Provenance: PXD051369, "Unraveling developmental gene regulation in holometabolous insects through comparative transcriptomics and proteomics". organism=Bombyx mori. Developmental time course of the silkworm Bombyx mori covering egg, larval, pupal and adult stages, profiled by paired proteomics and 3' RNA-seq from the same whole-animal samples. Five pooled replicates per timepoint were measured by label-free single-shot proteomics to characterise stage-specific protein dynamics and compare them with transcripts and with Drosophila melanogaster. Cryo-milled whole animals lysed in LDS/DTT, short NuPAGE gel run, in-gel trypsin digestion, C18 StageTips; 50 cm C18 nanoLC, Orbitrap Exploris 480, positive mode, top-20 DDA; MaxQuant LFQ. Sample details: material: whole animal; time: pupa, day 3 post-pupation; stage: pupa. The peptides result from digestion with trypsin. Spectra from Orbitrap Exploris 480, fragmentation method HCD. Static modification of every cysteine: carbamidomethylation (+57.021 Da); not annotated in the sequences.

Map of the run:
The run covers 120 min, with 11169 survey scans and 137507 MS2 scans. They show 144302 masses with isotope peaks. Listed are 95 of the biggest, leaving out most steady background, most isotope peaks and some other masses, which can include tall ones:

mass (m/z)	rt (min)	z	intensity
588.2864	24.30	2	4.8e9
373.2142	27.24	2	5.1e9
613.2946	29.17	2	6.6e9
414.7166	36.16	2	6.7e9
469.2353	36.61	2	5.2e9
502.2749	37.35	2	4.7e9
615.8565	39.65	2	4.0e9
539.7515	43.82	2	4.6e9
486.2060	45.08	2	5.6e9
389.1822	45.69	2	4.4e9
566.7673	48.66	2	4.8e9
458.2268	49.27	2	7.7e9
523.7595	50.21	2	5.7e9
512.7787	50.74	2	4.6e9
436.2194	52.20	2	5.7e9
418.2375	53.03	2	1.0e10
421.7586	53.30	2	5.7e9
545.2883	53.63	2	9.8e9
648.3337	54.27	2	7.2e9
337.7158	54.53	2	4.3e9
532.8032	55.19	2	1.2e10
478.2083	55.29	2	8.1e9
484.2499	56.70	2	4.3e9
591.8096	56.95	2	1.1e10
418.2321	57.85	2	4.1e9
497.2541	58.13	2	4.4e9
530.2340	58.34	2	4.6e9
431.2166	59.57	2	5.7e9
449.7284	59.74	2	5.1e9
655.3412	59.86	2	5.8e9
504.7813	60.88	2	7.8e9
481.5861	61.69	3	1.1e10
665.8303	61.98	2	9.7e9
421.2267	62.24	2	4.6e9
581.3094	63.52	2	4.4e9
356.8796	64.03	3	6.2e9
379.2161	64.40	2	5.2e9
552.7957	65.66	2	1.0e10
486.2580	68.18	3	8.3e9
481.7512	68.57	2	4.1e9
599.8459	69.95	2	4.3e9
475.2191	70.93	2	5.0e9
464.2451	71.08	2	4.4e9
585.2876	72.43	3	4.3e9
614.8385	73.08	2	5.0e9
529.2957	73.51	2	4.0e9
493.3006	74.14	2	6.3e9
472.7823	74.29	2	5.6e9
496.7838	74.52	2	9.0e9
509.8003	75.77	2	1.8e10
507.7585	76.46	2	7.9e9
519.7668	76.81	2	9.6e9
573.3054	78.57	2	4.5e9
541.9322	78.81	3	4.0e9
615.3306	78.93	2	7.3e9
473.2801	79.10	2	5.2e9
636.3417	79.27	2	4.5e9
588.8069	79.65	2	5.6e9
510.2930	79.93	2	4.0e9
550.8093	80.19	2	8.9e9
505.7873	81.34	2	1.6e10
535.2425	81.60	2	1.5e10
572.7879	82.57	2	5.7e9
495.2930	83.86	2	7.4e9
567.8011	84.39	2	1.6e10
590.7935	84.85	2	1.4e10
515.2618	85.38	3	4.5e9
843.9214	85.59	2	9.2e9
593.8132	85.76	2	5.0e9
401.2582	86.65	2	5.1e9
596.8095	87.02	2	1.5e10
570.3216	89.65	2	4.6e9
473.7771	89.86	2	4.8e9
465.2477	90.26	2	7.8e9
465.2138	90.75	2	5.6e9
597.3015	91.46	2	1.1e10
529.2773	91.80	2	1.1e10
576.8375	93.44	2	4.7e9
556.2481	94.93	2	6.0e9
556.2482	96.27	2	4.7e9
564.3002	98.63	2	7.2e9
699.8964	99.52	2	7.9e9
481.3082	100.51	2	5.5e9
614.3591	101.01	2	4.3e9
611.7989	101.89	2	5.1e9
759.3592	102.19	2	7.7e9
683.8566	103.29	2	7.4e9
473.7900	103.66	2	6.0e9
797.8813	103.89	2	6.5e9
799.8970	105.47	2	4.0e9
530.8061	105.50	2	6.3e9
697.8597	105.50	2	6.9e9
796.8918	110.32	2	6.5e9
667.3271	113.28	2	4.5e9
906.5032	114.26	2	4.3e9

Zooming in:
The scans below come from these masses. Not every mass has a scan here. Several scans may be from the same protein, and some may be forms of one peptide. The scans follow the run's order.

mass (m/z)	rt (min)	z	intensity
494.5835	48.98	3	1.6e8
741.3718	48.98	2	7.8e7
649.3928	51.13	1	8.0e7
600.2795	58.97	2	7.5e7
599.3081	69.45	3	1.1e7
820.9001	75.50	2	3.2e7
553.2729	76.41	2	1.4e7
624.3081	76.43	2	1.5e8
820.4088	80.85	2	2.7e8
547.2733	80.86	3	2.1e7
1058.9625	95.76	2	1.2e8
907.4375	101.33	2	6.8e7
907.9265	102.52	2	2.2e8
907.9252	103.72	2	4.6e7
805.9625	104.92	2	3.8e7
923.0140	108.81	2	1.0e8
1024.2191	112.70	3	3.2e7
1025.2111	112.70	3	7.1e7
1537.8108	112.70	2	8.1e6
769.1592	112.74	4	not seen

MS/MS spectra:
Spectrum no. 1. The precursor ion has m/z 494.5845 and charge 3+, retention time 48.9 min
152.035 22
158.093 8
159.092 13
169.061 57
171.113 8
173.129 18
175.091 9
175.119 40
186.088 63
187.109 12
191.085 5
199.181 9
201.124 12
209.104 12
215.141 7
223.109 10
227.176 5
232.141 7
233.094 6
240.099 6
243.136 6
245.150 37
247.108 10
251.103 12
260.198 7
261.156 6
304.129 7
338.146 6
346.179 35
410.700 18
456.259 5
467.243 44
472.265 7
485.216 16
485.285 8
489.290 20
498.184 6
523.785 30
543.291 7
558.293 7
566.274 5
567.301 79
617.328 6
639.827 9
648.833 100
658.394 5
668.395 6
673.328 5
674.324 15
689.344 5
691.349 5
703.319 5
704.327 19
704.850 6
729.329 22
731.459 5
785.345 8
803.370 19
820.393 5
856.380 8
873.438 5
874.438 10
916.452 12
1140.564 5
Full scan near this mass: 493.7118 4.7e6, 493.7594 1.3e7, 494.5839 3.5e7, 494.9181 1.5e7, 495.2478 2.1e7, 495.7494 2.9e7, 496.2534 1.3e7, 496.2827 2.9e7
Explained peaks: 158.093: a2, 169.061: b2-NH3, 173.129: internal SL-CO, 175.119: y1, 186.088: b2, 199.181: internal LL-CO, 201.124: internal SL, 215.141: internal LE-CO, 223.109: internal YS-CO, 227.176: internal LL, 233.094: internal YS-H2O, 243.136: internal LE, 245.150: y4^2+, 251.103: internal YS, 346.179: y6^2+, 410.700: y7^2+, 467.243: y8^2+, 472.265: y4-NH3, 489.290: y4, 523.785: y9^2+, 558.293: y10-H2O^2+, 567.301: y10^2+, 639.827: y11-H2O^2+, 648.833: y11^2+, 674.324: y6-NH3, 691.349: y6, 803.370: y7-NH3, 820.393: y7, 916.452: y8-NH3
Proposed peptide: GQYSLLESDGTRR (confidence 0.99)
Source protein: Putative cuticle protein (BmorCPR134, C0H6X6)

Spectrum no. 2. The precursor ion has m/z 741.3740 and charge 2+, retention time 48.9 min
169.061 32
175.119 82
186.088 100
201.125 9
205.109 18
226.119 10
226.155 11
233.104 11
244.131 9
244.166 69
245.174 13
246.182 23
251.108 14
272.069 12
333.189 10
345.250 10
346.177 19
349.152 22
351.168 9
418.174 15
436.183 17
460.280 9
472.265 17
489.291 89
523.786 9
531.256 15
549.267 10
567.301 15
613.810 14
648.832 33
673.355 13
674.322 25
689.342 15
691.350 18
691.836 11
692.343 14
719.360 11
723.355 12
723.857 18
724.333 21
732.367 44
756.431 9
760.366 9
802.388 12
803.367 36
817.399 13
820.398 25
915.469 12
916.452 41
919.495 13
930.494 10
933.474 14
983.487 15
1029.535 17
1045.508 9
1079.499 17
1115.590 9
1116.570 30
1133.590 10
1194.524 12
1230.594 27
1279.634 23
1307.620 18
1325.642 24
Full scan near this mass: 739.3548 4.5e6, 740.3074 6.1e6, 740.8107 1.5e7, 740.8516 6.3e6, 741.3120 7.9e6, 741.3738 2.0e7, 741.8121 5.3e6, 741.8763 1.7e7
The same neutral mass as scan 1, in a different charge state and at about the same time. Recurring here: scan 1's y1, y4, y6, y6^2+, y7, y9^2+, y10^2+ and y11^2+.
Explained peaks: 169.061: b2-NH3, 175.119: y1, 186.088: b2, 201.125: internal SL, 346.177: y6^2+, 349.152: b3, 418.174: b4-H2O, 436.183: b4, 472.265: y4-NH3, 489.291: y4, 523.786: y9^2+, 531.256: b5-H2O, 549.267: b5, 567.301: y10^2+, 648.832: y11^2+, 674.322: y6-NH3, 691.350: y6, 732.367: parent-H2O^2+, 802.388: y7-H2O, 803.367: y7-NH3, 820.398: y7, 915.469: y8-H2O, 916.452: y8-NH3, 933.474: y8, 1029.535: y9-NH3, 1115.590: y10-H2O, 1116.570: y10-NH3, 1133.590: y10, 1279.634: y11-NH3, 1307.620: b12
Proposed peptide: GQYSLLESDGTRR (confidence 0.99)
Source protein: Putative cuticle protein (BmorCPR134, C0H6X6)

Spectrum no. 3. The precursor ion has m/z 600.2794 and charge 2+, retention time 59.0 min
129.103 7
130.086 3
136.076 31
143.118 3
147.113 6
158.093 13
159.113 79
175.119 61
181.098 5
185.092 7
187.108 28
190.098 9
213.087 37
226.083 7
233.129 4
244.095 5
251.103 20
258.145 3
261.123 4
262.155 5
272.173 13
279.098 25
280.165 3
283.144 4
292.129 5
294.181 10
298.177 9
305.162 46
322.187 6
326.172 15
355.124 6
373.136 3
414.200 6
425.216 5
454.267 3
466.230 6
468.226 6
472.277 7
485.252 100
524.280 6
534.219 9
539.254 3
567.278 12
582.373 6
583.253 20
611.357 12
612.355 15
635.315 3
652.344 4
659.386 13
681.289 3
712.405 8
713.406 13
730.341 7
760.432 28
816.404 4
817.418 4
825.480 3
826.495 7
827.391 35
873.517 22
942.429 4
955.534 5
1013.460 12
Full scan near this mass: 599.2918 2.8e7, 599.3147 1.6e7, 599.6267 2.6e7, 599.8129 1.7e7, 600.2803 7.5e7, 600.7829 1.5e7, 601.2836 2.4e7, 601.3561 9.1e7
Explained peaks: 129.103: y1-H2O, 130.086: y1-NH3, 136.076: immonium Y, 147.113: y1, 159.113: a2, 187.108: b2, 258.145: b3, 294.181: y2, 414.200: y7^2+, 466.230: y4, 534.219: internal PYTGD, 567.278: y5, 681.289: internal PYTGDF, 730.341: y6, 827.391: y7, 942.429: y8, 1013.460: y9
Proposed peptide: SVADPYTGDFK (confidence 0.90)
Source protein: Putative cuticle protein (BmorCPR134, C0H6X6)

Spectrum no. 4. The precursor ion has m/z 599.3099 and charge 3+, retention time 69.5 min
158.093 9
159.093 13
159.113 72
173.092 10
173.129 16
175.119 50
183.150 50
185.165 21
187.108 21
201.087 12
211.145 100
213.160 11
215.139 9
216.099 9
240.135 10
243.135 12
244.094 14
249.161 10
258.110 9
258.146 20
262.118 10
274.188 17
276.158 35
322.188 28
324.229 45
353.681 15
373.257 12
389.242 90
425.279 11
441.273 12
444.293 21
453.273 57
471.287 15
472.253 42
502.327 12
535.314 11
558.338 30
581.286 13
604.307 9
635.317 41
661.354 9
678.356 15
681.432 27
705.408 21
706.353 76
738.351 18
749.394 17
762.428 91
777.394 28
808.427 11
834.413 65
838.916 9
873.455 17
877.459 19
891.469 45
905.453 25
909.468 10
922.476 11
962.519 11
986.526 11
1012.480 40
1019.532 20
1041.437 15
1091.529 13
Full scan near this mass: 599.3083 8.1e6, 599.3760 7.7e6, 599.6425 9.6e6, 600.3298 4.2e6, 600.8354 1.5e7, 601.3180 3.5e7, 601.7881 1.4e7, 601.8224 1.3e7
Explained peaks: 158.093: y1-NH3, 175.119: y1, 258.110: internal GAE, 274.188: y2, 353.681: b6^2+, 373.257: y3, 444.293: y4, 472.253: b4, 558.338: y5, 635.317: b5, 678.356: a6, 705.408: y6, 706.353: b6, 749.394: a7, 762.428: y7, 777.394: b7, 834.413: b8, 873.455: y8-H2O, 877.459: a9, 891.469: y8, 905.453: b9, 962.519: y9, 1019.532: y10
Proposed peptide: RTVDYAAGAEGFNAVVR (confidence 0.99)
Source protein: Putative cuticle protein (BmorCPR134, C0H6X6)

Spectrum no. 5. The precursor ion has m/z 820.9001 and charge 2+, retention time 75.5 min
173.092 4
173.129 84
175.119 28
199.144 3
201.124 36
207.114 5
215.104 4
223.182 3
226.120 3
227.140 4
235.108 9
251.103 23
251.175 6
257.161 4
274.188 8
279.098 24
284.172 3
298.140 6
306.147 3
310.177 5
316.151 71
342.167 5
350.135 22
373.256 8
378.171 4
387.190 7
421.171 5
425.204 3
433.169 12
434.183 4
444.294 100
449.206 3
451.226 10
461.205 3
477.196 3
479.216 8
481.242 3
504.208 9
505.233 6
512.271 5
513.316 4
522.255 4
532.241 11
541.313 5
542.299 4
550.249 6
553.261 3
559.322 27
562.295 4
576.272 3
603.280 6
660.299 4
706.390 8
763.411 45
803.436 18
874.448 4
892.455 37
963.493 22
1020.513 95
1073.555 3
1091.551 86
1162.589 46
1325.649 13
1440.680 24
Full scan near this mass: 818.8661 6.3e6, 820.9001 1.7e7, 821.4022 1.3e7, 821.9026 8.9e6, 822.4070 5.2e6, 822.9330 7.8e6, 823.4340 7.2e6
Against scan 4, this peptide measures about 155.12 Da lighter. Shared peaks include that scan's y1, y2, y3 and y4.
Explained peaks: 173.129: a2, 175.119: y1, 199.144: internal VV, 201.124: b2, 207.114: internal YA-CO, 215.104: internal VD, 235.108: internal YA, 251.103: internal DY-CO, 257.161: y2-NH3, 274.188: y2, 279.098: internal DY, 298.140: b3-H2O, 306.147: internal YAA, 316.151: b3, 350.135: internal DYA, 373.256: y3, 421.171: internal DYAA, 444.294: y4, 449.206: internal VDYA, 461.205: b4-H2O, 479.216: b4, 522.255: a5, 532.241: b5-H2O, 542.299: y5-NH3, 550.249: b5, 559.322: y5, 603.280: b6-H2O, 660.299: b7-H2O, 706.390: y6, 763.411: y7, 874.448: y8-H2O, 892.455: y8, 963.493: y9, 1020.513: y10, 1091.551: y11, 1162.589: y12, 1325.649: y13, 1440.680: y14
Proposed peptide: TVDYAAGAEGFN[+0.9840]AVVR (confidence 0.99)
Source protein: Putative cuticle protein (BmorCPR134, C0H6X6)

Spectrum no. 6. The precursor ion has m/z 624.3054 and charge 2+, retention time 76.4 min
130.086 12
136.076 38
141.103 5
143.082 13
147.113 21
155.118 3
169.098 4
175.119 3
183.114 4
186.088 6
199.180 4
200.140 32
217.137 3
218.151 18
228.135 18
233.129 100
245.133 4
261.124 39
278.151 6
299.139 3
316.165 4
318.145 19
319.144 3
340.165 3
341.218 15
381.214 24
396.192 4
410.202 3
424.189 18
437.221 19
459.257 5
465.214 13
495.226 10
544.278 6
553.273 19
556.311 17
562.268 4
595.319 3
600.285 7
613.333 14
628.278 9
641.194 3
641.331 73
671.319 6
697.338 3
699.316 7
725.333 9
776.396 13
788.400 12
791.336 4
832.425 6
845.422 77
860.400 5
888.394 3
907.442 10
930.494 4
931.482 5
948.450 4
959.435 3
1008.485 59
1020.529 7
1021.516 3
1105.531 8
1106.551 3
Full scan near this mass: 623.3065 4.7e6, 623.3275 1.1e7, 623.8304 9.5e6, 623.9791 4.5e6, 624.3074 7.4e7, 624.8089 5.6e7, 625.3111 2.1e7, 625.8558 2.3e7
Explained peaks: 130.086: y1-NH3, 136.076: immonium Y, 141.103: internal AP-CO, 143.082: b2, 147.113: y1, 169.098: internal AP, 200.140: y2-H2O, 218.151: y2, 233.129: internal PY-CO, 261.124: internal PY, 318.145: internal PYG, 381.214: y3, 424.189: internal PYY, 465.214: internal PYGF, 495.226: internal PYYA, 544.278: y4, 553.273: y9^2+, 562.268: internal PYGFP, 641.331: y5, 725.333: internal PYGFPY, 788.400: y6, 845.422: y7, 1008.485: y8, 1105.531: y9
Proposed peptide: AAPYGFPYYAK (confidence 0.90)
Source protein: Putative cuticle protein (BmorCPR134, C0H6X6)

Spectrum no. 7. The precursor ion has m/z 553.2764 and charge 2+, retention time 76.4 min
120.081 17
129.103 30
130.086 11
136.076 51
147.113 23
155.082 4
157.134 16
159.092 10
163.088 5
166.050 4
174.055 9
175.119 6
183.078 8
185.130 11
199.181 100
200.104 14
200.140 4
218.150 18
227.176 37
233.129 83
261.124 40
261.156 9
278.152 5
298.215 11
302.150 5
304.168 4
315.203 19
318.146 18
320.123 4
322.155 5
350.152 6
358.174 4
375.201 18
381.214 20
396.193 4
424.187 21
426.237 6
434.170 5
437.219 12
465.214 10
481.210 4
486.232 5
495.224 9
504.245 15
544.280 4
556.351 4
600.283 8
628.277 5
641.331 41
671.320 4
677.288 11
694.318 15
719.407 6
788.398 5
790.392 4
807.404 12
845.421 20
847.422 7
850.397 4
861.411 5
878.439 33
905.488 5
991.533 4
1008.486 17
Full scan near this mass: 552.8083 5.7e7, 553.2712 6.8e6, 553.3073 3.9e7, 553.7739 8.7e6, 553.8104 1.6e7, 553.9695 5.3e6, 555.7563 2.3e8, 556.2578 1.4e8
Compared with scan 6, this peptide measures about 142.06 Da lighter. The two peak together, so the shorter may have broken off the longer in the ion source. The peaks in common include scan 6's y1, y2, y3, y4, y5, y6, y7 and y8.
Explained peaks: 120.081: immonium F, 129.103: y1-H2O, 130.086: y1-NH3, 136.076: immonium Y, 147.113: y1, 200.140: y2-H2O, 218.150: y2, 233.129: a2, 261.124: b2, 302.150: internal GFP, 318.146: b3, 381.214: y3, 424.187: internal PYY, 437.219: a4, 465.214: b4, 495.224: internal PYYA, 544.280: y4, 641.331: y5, 788.398: y6, 845.421: y7, 1008.486: y8
Proposed peptide: PYGFPYYAK (confidence 0.90)
Source protein: Putative cuticle protein (BmorCPR134, C0H6X6)

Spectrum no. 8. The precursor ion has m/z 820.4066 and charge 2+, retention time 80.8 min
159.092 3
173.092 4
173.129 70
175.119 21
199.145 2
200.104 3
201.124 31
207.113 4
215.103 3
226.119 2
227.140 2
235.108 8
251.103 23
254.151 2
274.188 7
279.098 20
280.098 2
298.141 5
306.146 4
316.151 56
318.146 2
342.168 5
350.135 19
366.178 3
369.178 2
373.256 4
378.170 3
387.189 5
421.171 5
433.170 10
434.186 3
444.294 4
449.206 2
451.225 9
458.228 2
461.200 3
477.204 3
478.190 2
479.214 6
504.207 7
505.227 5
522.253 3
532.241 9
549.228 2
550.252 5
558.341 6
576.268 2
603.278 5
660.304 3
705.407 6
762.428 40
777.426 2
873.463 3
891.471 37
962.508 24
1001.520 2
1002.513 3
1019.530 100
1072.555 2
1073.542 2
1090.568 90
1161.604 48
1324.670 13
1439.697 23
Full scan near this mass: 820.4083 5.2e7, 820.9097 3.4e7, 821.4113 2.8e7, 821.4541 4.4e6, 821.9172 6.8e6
Compared with scan 5, the neutral mass is about 0.99 Da lighter. Shared peaks include scan 5's b2, b3, b4, b5, y1, y2, y3 and y4. Moved by the same mass: that scan's y5 to 558.341, y6 to 705.407, y7 to 762.428, y8 to 891.471, y9 to 962.508.
Explained peaks: 173.129: a2, 175.119: y1, 199.145: internal VV, 200.104: internal AAG, 201.124: b2, 207.113: internal YA-CO, 215.103: internal VD, 235.108: internal YA, 251.103: internal DY-CO, 274.188: y2, 279.098: internal DY, 298.141: b3-H2O, 306.146: internal YAA, 316.151: b3, 350.135: internal DYA, 373.256: y3, 421.171: internal DYAA, 444.294: y4, 449.206: internal VDYA, 461.200: b4-H2O, 479.214: b4, 532.241: b5-H2O, 550.252: b5, 558.341: y5, 603.278: b6-H2O, 660.304: b7-H2O, 705.407: y6, 762.428: y7, 873.463: y8-H2O, 891.471: y8, 962.508: y9, 1001.520: y10-H2O, 1002.513: y10-NH3, 1019.530: y10, 1072.555: y11-H2O, 1073.542: y11-NH3, 1090.568: y11, 1161.604: y12, 1324.670: y13, 1439.697: y14
Proposed peptide: TVDYAAGAEGFNAVVR (confidence 0.99)
Source protein: Putative cuticle protein (BmorCPR134, C0H6X6)

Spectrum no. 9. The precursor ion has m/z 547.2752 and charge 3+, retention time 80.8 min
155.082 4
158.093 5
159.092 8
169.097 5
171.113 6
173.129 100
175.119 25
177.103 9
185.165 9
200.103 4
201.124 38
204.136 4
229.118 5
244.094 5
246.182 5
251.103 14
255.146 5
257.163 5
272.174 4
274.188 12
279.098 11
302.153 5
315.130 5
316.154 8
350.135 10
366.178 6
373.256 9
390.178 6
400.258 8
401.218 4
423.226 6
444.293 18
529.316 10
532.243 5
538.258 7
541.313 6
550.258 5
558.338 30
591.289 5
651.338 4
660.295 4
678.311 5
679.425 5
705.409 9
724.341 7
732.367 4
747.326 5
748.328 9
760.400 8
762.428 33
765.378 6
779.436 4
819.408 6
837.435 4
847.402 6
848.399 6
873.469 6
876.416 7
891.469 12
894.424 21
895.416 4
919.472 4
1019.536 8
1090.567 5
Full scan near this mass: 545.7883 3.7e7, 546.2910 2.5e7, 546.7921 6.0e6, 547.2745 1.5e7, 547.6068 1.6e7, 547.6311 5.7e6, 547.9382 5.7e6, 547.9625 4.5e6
The same neutral mass as scan 8, at another charge and at about the same time. Recurring here: scan 8's y3, y4, y5, y6, y7, y8, y10 and y11.
Explained peaks: 158.093: y1-NH3, 171.113: internal AV, 173.129: a2, 175.119: y1, 200.103: internal AAG, 201.124: b2, 251.103: internal DY-CO, 257.163: y2-NH3, 274.188: y2, 279.098: internal DY, 315.130: internal GAEG, 316.154: b3, 350.135: internal DYA, 373.256: y3, 390.178: internal GFNA, 444.293: y4, 532.243: b5-H2O, 541.313: y5-NH3, 550.258: b5, 558.338: y5, 660.295: b7-H2O, 678.311: b7, 705.409: y6, 762.428: y7, 891.469: y8, 1019.536: y10, 1090.567: y11
Proposed peptide: TVDYAAGAEGFNAVVR (confidence 0.99)
Source protein: Putative cuticle protein (BmorCPR134, C0H6X6)

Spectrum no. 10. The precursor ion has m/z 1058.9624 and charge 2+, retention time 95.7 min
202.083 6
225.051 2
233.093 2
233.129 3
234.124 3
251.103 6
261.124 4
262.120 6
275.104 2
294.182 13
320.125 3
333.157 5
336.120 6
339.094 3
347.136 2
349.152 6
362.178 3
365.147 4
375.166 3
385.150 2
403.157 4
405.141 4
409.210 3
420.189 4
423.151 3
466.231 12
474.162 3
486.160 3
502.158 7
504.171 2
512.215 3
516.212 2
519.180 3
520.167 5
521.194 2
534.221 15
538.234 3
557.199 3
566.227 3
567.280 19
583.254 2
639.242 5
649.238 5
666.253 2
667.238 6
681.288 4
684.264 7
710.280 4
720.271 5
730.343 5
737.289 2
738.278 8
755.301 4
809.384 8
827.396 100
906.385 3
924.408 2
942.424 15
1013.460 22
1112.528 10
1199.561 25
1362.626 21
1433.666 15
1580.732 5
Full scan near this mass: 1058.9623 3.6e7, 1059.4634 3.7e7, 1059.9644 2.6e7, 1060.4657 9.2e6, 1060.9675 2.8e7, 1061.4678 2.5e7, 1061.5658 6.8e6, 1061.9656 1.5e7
Compared with scan 3, this peptide measures about 917.37 Da heavier. Recurring here: scan 3's y2, y4, y5, y6, y7, y8 and y9.
Explained peaks: 202.083: internal SN, 233.093: internal YS-H2O, 233.129: internal PY-CO, 234.124: internal NF-CO, 251.103: internal YS, 261.124: internal PY, 262.120: internal NF, 294.182: y2, 320.125: internal GDF, 333.157: internal NFA, 336.120: b3, 347.136: internal YSN-H2O, 349.152: internal SNF, 365.147: internal YSN, 405.141: b4-H2O, 409.210: y3, 420.189: internal SNFA, 423.151: b4, 466.231: y4, 512.215: internal YSNF, 519.180: b5-H2O, 520.167: b5-NH3, 534.221: internal PYTGD, 567.280: y5, 666.253: b6-H2O, 667.238: b6-NH3, 681.288: internal PYTGDF, 684.264: b6, 730.343: y6, 737.289: b7-H2O, 738.278: b7-NH3, 755.301: b7, 809.384: y7-H2O, 827.396: y7, 924.408: y8-H2O, 942.424: y8, 1013.460: y9, 1112.528: y10, 1199.561: y11, 1362.626: y12, 1433.666: y13, 1580.732: y14
Proposed peptide: GDYSNFAYSVADPYTGDFK (confidence 0.99)
Source protein: Putative cuticle protein (BmorCPR134, C0H6X6)

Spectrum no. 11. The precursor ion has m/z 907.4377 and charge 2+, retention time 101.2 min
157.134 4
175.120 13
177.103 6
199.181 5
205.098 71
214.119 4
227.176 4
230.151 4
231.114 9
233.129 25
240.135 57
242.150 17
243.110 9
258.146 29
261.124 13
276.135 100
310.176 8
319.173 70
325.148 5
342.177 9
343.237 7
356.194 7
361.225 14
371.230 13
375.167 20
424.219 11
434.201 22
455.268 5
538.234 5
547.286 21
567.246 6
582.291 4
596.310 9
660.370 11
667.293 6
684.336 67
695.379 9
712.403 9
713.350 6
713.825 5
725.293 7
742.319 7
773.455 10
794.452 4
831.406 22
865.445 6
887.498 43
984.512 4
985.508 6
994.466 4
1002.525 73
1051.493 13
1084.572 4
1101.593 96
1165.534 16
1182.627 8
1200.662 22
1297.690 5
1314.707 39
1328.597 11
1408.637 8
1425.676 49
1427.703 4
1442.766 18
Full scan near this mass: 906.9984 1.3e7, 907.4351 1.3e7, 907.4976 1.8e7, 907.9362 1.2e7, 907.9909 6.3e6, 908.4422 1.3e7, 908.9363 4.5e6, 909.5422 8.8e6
Explained peaks: 177.103: a2, 205.098: b2, 242.150: internal GAL, 276.135: b3, 310.176: y2, 375.167: internal PYN, 424.219: y3, 538.234: internal PYNY, 684.336: y5, 742.319: internal PYNGYF, 831.406: y6, 994.466: y7, 1051.493: y8, 1165.534: y9, 1328.597: y10, 1408.637: y11-NH3
Proposed peptide: FGALPYNGYFPYNYK (confidence 0.99)
Source protein: Putative cuticle protein (BmorCPR134, C0H6X6)

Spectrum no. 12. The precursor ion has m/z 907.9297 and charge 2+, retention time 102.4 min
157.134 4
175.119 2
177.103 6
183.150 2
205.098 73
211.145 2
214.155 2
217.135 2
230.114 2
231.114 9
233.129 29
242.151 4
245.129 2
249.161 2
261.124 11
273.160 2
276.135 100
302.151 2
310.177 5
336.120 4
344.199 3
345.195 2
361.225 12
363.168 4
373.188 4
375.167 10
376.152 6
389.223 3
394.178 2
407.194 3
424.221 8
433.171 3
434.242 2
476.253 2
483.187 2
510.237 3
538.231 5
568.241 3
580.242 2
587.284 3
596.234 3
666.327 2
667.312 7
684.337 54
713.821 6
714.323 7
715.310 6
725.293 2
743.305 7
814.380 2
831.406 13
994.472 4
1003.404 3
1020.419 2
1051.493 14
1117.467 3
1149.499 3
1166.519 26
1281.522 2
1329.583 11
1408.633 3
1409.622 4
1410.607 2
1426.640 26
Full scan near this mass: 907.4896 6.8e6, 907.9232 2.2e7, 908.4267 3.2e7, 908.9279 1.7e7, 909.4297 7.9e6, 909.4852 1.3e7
Relative to scan 11, this peptide measures about 0.98 Da heavier. Recurring here: scan 11's b2, b3, y2, y3, y5, y6, y7 and y8. Shifted by that mass: that scan's y9 to 1166.519, y10 to 1329.583.
Explained peaks: 177.103: a2, 183.150: internal LP-CO, 205.098: b2, 211.145: internal LP, 217.135: internal FP-CO, 233.129: internal PY-CO, 242.151: internal GAL, 245.129: internal FP, 261.124: internal PY, 276.135: b3, 310.177: y2, 336.120: internal YN[+0.9840]G, 361.225: a4, 375.167: internal PYN, 376.152: internal PYN[+0.9840], 389.223: b4, 407.194: y3-NH3, 424.221: y3, 433.171: internal PYN[+0.9840]G, 483.187: internal N[+0.9840]GYF, 538.231: internal PYNY, 587.284: y4, 596.234: internal PYN[+0.9840]GY, 667.312: y5-NH3, 684.337: y5, 713.821: y11^2+, 714.323: y11^2+ isotope, 743.305: internal PYN[+0.9840]GYF, 814.380: y6-NH3, 831.406: y6, 994.472: y7, 1051.493: y8, 1149.499: y9-NH3, 1166.519: y9, 1329.583: y10, 1426.640: y11
Proposed peptide: FGALPYN[+0.9840]GYFPYNYK (confidence 0.99)
Source protein: Putative cuticle protein (BmorCPR134, C0H6X6)

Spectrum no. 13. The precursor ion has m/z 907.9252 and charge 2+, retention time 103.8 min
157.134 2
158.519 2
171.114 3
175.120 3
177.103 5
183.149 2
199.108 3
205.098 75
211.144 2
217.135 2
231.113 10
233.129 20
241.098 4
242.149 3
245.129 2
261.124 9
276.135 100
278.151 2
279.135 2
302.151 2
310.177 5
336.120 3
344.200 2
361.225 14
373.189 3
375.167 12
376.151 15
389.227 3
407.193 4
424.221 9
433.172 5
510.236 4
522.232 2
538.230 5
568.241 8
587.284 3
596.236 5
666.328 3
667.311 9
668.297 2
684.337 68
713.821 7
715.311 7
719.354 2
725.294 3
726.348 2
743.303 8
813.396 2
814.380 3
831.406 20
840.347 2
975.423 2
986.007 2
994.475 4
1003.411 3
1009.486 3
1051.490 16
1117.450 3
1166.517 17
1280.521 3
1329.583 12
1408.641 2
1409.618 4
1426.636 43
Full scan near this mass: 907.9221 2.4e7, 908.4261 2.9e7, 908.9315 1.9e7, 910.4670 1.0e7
The same precursor as scan 12. The peaks in common include that scan's y5, y6, y7, y8, y9, y10, y11 and y11^2+.
Explained peaks: 177.103: a2, 183.149: internal LP-CO, 205.098: b2, 211.144: internal LP, 217.135: internal FP-CO, 233.129: internal PY-CO, 242.149: internal GAL, 245.129: internal FP, 261.124: internal PY, 276.135: b3, 310.177: y2, 336.120: internal YN[+0.9840]G, 375.167: internal PYN, 376.151: internal PYN[+0.9840], 407.193: y3-NH3, 424.221: y3, 433.172: internal PYN[+0.9840]G, 522.232: internal FPYN, 538.230: internal PYNY, 587.284: y4, 596.236: internal PYN[+0.9840]GY, 667.311: y5-NH3, 684.337: y5, 713.821: y11^2+, 743.303: internal PYN[+0.9840]GYF, 814.380: y6-NH3, 831.406: y6, 994.475: y7, 1051.490: y8, 1166.517: y9, 1329.583: y10, 1409.618: y11-NH3, 1426.636: y11
Proposed peptide: FGALPYN[+0.9840]GYFPYNYK (confidence 0.99)
Source protein: Putative cuticle protein (BmorCPR134, C0H6X6)

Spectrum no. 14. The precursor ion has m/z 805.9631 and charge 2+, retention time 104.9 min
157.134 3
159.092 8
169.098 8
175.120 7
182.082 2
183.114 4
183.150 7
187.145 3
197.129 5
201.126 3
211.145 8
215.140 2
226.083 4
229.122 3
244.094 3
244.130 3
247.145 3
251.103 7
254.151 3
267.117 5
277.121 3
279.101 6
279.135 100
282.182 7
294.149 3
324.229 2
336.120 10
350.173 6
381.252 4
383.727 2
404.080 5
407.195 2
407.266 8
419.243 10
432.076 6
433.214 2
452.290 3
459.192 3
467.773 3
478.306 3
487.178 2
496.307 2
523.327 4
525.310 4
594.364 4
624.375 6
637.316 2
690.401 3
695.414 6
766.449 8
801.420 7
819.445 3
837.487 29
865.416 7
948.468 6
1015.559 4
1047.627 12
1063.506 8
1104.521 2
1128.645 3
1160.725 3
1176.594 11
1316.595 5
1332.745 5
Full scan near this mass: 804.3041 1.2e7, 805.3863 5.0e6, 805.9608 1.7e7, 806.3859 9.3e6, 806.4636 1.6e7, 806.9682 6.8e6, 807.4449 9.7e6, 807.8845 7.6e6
Explained peaks: 169.098: internal PA, 182.082: y1, 183.150: internal PL-CO, 187.145: internal IT-CO, 197.129: internal IT-H2O, 211.145: internal PL, 215.140: internal IT, 244.130: b2, 279.135: y2, 282.182: internal PAL, 324.229: internal PLI, 350.173: y3, 381.252: internal PALV, 383.727: b8^2+, 419.243: b9^2+, 433.214: y4-H2O, 452.290: internal PALVA, 467.773: b10^2+, 523.327: internal PALVAA, 525.310: b5, 624.375: b6, 695.414: b7, 766.449: b8, 837.487: b9, 1047.627: b11
Proposed peptide: KDPALVAAAPLITAPY (confidence 0.99)
Source protein: Putative cuticle protein (BmorCPR134, C0H6X6)

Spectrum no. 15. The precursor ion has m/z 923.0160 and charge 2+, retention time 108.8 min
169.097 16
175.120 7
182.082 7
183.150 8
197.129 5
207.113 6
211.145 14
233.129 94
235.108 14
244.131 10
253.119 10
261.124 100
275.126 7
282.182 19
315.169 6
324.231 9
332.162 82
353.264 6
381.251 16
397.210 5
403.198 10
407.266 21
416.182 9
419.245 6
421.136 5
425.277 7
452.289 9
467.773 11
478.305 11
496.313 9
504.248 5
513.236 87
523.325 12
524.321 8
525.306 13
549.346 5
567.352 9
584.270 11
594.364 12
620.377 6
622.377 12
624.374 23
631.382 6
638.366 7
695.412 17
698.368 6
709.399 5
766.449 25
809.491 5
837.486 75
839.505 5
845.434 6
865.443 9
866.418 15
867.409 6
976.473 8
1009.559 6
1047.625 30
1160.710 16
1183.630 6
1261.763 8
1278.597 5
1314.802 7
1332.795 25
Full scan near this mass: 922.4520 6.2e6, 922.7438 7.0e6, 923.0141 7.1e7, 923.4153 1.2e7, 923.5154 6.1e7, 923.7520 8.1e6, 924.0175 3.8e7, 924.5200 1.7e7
Relative to scan 14, this peptide measures about 234.11 Da heavier. The peaks in common include scan 14's b6, b7, b8, b9, b9^2+, b10^2+, b11 and y1. Moved by the same mass: scan 14's y2 to 513.236 (y4 here), y3 to 584.270 (y5 here).
Explained peaks: 169.097: internal PA, 182.082: y1, 183.150: internal PL-CO, 211.145: internal PL, 233.129: internal PY-CO, 235.108: y2-H2O, 244.131: b2, 253.119: y2, 261.124: internal PY, 282.182: internal PAL, 324.231: internal PLI, 332.162: internal APY, 381.251: internal PALV, 397.210: internal DPAL, 403.198: internal APYA, 416.182: y3, 419.245: b9^2+, 425.277: internal PLIT, 452.289: internal PALVA, 467.773: b10^2+, 496.313: internal PLITA, 513.236: y4, 523.325: internal PALVAA, 524.321: b11^2+, 525.306: b5, 584.270: y5, 622.377: b13-H2O^2+, 624.374: b6, 631.382: b13^2+, 695.412: b7, 766.449: b8, 809.491: a9, 837.486: b9, 1047.625: b11, 1160.710: b12, 1261.763: b13, 1332.795: b14
Proposed peptide: KDPALVAAAPLITAPYAY (confidence 0.99)
Source protein: Putative cuticle protein (BmorCPR134, C0H6X6)

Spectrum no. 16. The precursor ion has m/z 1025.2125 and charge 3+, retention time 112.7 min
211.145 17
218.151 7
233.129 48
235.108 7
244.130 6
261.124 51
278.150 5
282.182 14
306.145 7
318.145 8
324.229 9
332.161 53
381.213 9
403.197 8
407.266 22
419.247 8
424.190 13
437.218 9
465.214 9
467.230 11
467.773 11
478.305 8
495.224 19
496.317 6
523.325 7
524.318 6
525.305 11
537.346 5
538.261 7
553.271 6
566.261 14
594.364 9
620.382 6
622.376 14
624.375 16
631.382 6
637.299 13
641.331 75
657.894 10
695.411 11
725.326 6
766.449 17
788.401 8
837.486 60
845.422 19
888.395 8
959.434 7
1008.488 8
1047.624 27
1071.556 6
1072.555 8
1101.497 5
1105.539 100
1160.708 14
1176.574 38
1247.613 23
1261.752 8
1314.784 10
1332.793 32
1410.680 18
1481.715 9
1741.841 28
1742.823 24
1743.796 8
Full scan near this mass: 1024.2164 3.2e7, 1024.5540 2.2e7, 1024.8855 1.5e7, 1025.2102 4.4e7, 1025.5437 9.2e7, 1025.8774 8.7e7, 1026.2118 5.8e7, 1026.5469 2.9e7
Relative to scan 15, the neutral mass is about 1228.60 Da heavier. Recurring here: that scan's b9^2+, b10^2+, b11, b11^2+, b12, b13, b13^2+ and b14. Moved by the same mass: that scan's y1 to 1410.680 (y12 here), y2 to 1481.715 (y13 here), y4 to 1741.841 (y15 here).
Explained peaks: 211.145: internal PL, 218.151: y2, 233.129: internal PY-CO, 235.108: internal YA, 244.130: b2, 261.124: internal PY, 282.182: internal PAL, 306.145: internal AYA, 318.145: internal PYG, 324.229: internal PLI, 332.161: internal APY, 381.213: y3, 403.197: internal APYA, 419.247: b9^2+, 424.190: internal PYY, 465.214: internal PYGF, 467.773: b10^2+, 495.224: internal PYAY, 496.317: internal PLITA, 523.325: internal PALVAA, 524.318: b11^2+, 525.305: b5, 553.271: y9^2+, 566.261: internal PYAYA, 622.376: b13-H2O^2+, 624.375: b6, 631.382: b13^2+, 637.299: internal PYAYAA, 641.331: y5, 657.894: b14-H2O^2+, 695.411: b7, 766.449: b8, 788.401: y6, 837.486: b9, 845.422: y7, 1008.488: y8, 1047.624: b11, 1105.539: y9, 1160.708: b12, 1176.574: y10, 1247.613: y11, 1261.752: b13, 1314.784: b14-H2O, 1332.793: b14, 1410.680: y12, 1481.715: y13, 1741.841: y15
Proposed peptide: KDPALVAAAPLITAPYAYAAPYGFPYYAK (confidence 0.99)
Source protein: Putative cuticle protein (BmorCPR134, C0H6X6)

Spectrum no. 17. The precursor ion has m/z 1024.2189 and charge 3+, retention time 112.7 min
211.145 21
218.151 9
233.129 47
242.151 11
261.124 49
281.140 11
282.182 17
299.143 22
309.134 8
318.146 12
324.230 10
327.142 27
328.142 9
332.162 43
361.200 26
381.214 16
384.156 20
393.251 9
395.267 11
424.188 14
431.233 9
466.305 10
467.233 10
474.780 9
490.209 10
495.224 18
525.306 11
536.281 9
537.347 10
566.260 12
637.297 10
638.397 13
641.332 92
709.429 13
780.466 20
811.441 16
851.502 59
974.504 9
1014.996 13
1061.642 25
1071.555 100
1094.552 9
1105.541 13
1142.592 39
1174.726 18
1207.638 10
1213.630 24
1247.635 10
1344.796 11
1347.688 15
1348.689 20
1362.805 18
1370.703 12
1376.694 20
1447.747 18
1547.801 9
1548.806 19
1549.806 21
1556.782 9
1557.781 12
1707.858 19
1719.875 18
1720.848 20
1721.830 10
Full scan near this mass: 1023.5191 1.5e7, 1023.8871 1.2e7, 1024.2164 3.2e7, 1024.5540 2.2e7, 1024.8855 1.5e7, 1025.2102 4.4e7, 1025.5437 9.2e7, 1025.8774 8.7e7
Explained peaks: 211.145: internal PL, 218.151: y2, 233.129: internal PY-CO, 261.124: internal PY, 282.182: internal PAL, 318.146: internal PYG, 324.230: internal PLI, 332.162: internal PYA, 381.214: y3, 395.267: internal PALL, 424.188: internal PYY, 431.233: internal PYGL, 466.305: internal PALLA, 474.780: b10^2+, 495.224: internal PYAY, 525.306: b5, 536.281: y9^2+, 566.260: internal PYAYA, 637.297: internal PYAYAA, 641.332: y5, 709.429: b7, 780.466: b8, 811.441: y7, 851.502: b9, 974.504: y8, 1061.642: b11, 1071.555: y9, 1142.592: y10, 1174.726: b12, 1207.638: y23-H2O^2+, 1213.630: y11, 1344.796: b14-H2O, 1362.805: b14, 1376.694: y12, 1707.858: y15
Proposed peptide: KDPALLAAAPLISTPYAYAAPYGLPYYAK via the M+1 peak (confidence 0.99)
Source protein: a variant or close relative of Putative cuticle protein (BmorCPR134, C0H6X6)

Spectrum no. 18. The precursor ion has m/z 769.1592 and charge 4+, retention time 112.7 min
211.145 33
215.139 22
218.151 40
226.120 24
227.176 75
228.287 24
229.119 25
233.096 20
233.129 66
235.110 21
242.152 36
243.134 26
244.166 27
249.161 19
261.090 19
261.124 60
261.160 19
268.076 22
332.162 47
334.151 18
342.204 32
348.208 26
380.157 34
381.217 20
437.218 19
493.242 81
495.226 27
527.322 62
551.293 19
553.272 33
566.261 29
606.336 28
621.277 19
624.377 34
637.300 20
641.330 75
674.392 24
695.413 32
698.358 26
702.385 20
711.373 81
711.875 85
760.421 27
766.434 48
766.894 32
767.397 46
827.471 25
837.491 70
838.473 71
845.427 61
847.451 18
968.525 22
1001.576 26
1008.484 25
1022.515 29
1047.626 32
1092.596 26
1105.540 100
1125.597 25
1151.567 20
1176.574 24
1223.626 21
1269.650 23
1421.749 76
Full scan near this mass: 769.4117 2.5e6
Same neutral mass as scan 16, at another charge and at about the same time. Recurring here: scan 16's y2, y3, y5, y7, y8, y9, y9^2+ and y10.
Explained peaks: 218.151: y2, 226.120: b2-H2O, 242.152: internal VAA, 332.162: internal APY, 348.208: b7^2+, 381.217: y3, 495.226: internal PYAY, 553.272: y9^2+, 566.261: internal PYAYA, 624.377: b6, 637.300: internal PYAYAA, 641.330: y5, 695.413: b7, 837.491: b9, 845.427: y7, 1008.484: y8, 1047.626: b11, 1105.540: y9, 1176.574: y10
Proposed peptide: KDPALVAAAPLITAPYAYAAPYGFPYYAK (confidence 0.90)
Source protein: Putative cuticle protein (BmorCPR134, C0H6X6)

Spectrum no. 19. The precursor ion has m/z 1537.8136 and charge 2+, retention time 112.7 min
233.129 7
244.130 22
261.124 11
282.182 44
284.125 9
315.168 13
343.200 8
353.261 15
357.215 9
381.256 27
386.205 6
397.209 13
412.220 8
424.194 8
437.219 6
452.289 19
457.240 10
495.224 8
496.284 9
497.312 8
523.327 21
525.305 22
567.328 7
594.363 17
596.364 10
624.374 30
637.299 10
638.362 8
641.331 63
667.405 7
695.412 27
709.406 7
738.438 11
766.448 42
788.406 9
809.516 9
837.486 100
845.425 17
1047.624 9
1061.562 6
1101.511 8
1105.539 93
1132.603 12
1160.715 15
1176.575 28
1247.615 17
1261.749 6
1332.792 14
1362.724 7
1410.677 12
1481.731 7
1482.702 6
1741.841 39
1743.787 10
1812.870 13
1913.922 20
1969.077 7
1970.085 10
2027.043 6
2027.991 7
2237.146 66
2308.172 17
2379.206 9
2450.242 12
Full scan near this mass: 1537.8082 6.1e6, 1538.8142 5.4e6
Explained peaks: 233.129: internal PY-CO, 244.130: b2, 261.124: internal PY, 282.182: internal PAL, 284.125: internal DPA, 397.209: internal DPAL, 412.220: b4, 452.289: internal PALVA, 495.224: internal PYAY, 497.312: a5, 523.327: internal PALVAA, 525.305: b5, 624.374: b6, 637.299: internal PYAYAA, 641.331: y5, 695.412: b7, 766.448: b8, 788.406: y6, 837.486: b9, 845.425: y7, 1047.624: b11, 1105.539: y9, 1160.715: b12, 1176.575: y10, 1247.615: y11, 1261.749: b13, 1332.792: b14, 1410.677: y12, 1481.731: y13, 1741.841: y15, 1812.870: y16, 1913.922: y17, 1969.077: b20, 1970.085: b20 isotope, 2237.146: y20, 2308.172: y21, 2379.206: y22, 2450.242: y23
Proposed peptide: KDPALVAAAPLITAPYAYAAPYGFPYYAK via the M+1 peak (confidence 0.99)
Source protein: Putative cuticle protein (BmorCPR134, C0H6X6)

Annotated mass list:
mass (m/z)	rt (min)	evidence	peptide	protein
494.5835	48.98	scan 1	GQYSLLESDGTRR	BmorCPR134
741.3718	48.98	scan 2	GQYSLLESDGTRR	BmorCPR134
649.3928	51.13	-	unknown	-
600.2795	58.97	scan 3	SVADPYTGDFK	BmorCPR134
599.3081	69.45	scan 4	RTVDYAAGAEGFNAVVR	BmorCPR134
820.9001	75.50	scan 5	TVDYAAGAEGFN[+0.9840]AVVR	BmorCPR134
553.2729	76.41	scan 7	PYGFPYYAK	BmorCPR134
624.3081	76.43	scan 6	AAPYGFPYYAK	BmorCPR134
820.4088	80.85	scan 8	TVDYAAGAEGFNAVVR	BmorCPR134
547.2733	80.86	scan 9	TVDYAAGAEGFNAVVR	BmorCPR134
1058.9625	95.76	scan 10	GDYSNFAYSVADPYTGDFK	BmorCPR134
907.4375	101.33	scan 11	FGALPYNGYFPYNYK	BmorCPR134
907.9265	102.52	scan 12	FGALPYN[+0.9840]GYFPYNYK	BmorCPR134
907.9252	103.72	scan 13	FGALPYN[+0.9840]GYFPYNYK	BmorCPR134
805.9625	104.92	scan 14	KDPALVAAAPLITAPY	BmorCPR134
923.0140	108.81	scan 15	KDPALVAAAPLITAPYAY	BmorCPR134
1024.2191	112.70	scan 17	KDPALLAAAPLISTPYAYAAPYGLPYYAK via the M+1 peak	a variant or close relative of BmorCPR134
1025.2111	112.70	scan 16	KDPALVAAAPLITAPYAYAAPYGFPYYAK	BmorCPR134
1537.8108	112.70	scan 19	KDPALVAAAPLITAPYAYAAPYGFPYYAK via the M+1 peak	BmorCPR134
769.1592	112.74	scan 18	KDPALVAAAPLITAPYAYAAPYGFPYYAK	BmorCPR134

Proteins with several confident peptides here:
- Scans 1, 2, 3, 4, 5, 6, 7, 8, 9, 10, 11, 12, 13, 14, 15, 16, 17, 18 and 19: 12 peptides of Putative cuticle protein (BmorCPR134, C0H6X6) or of its close relatives.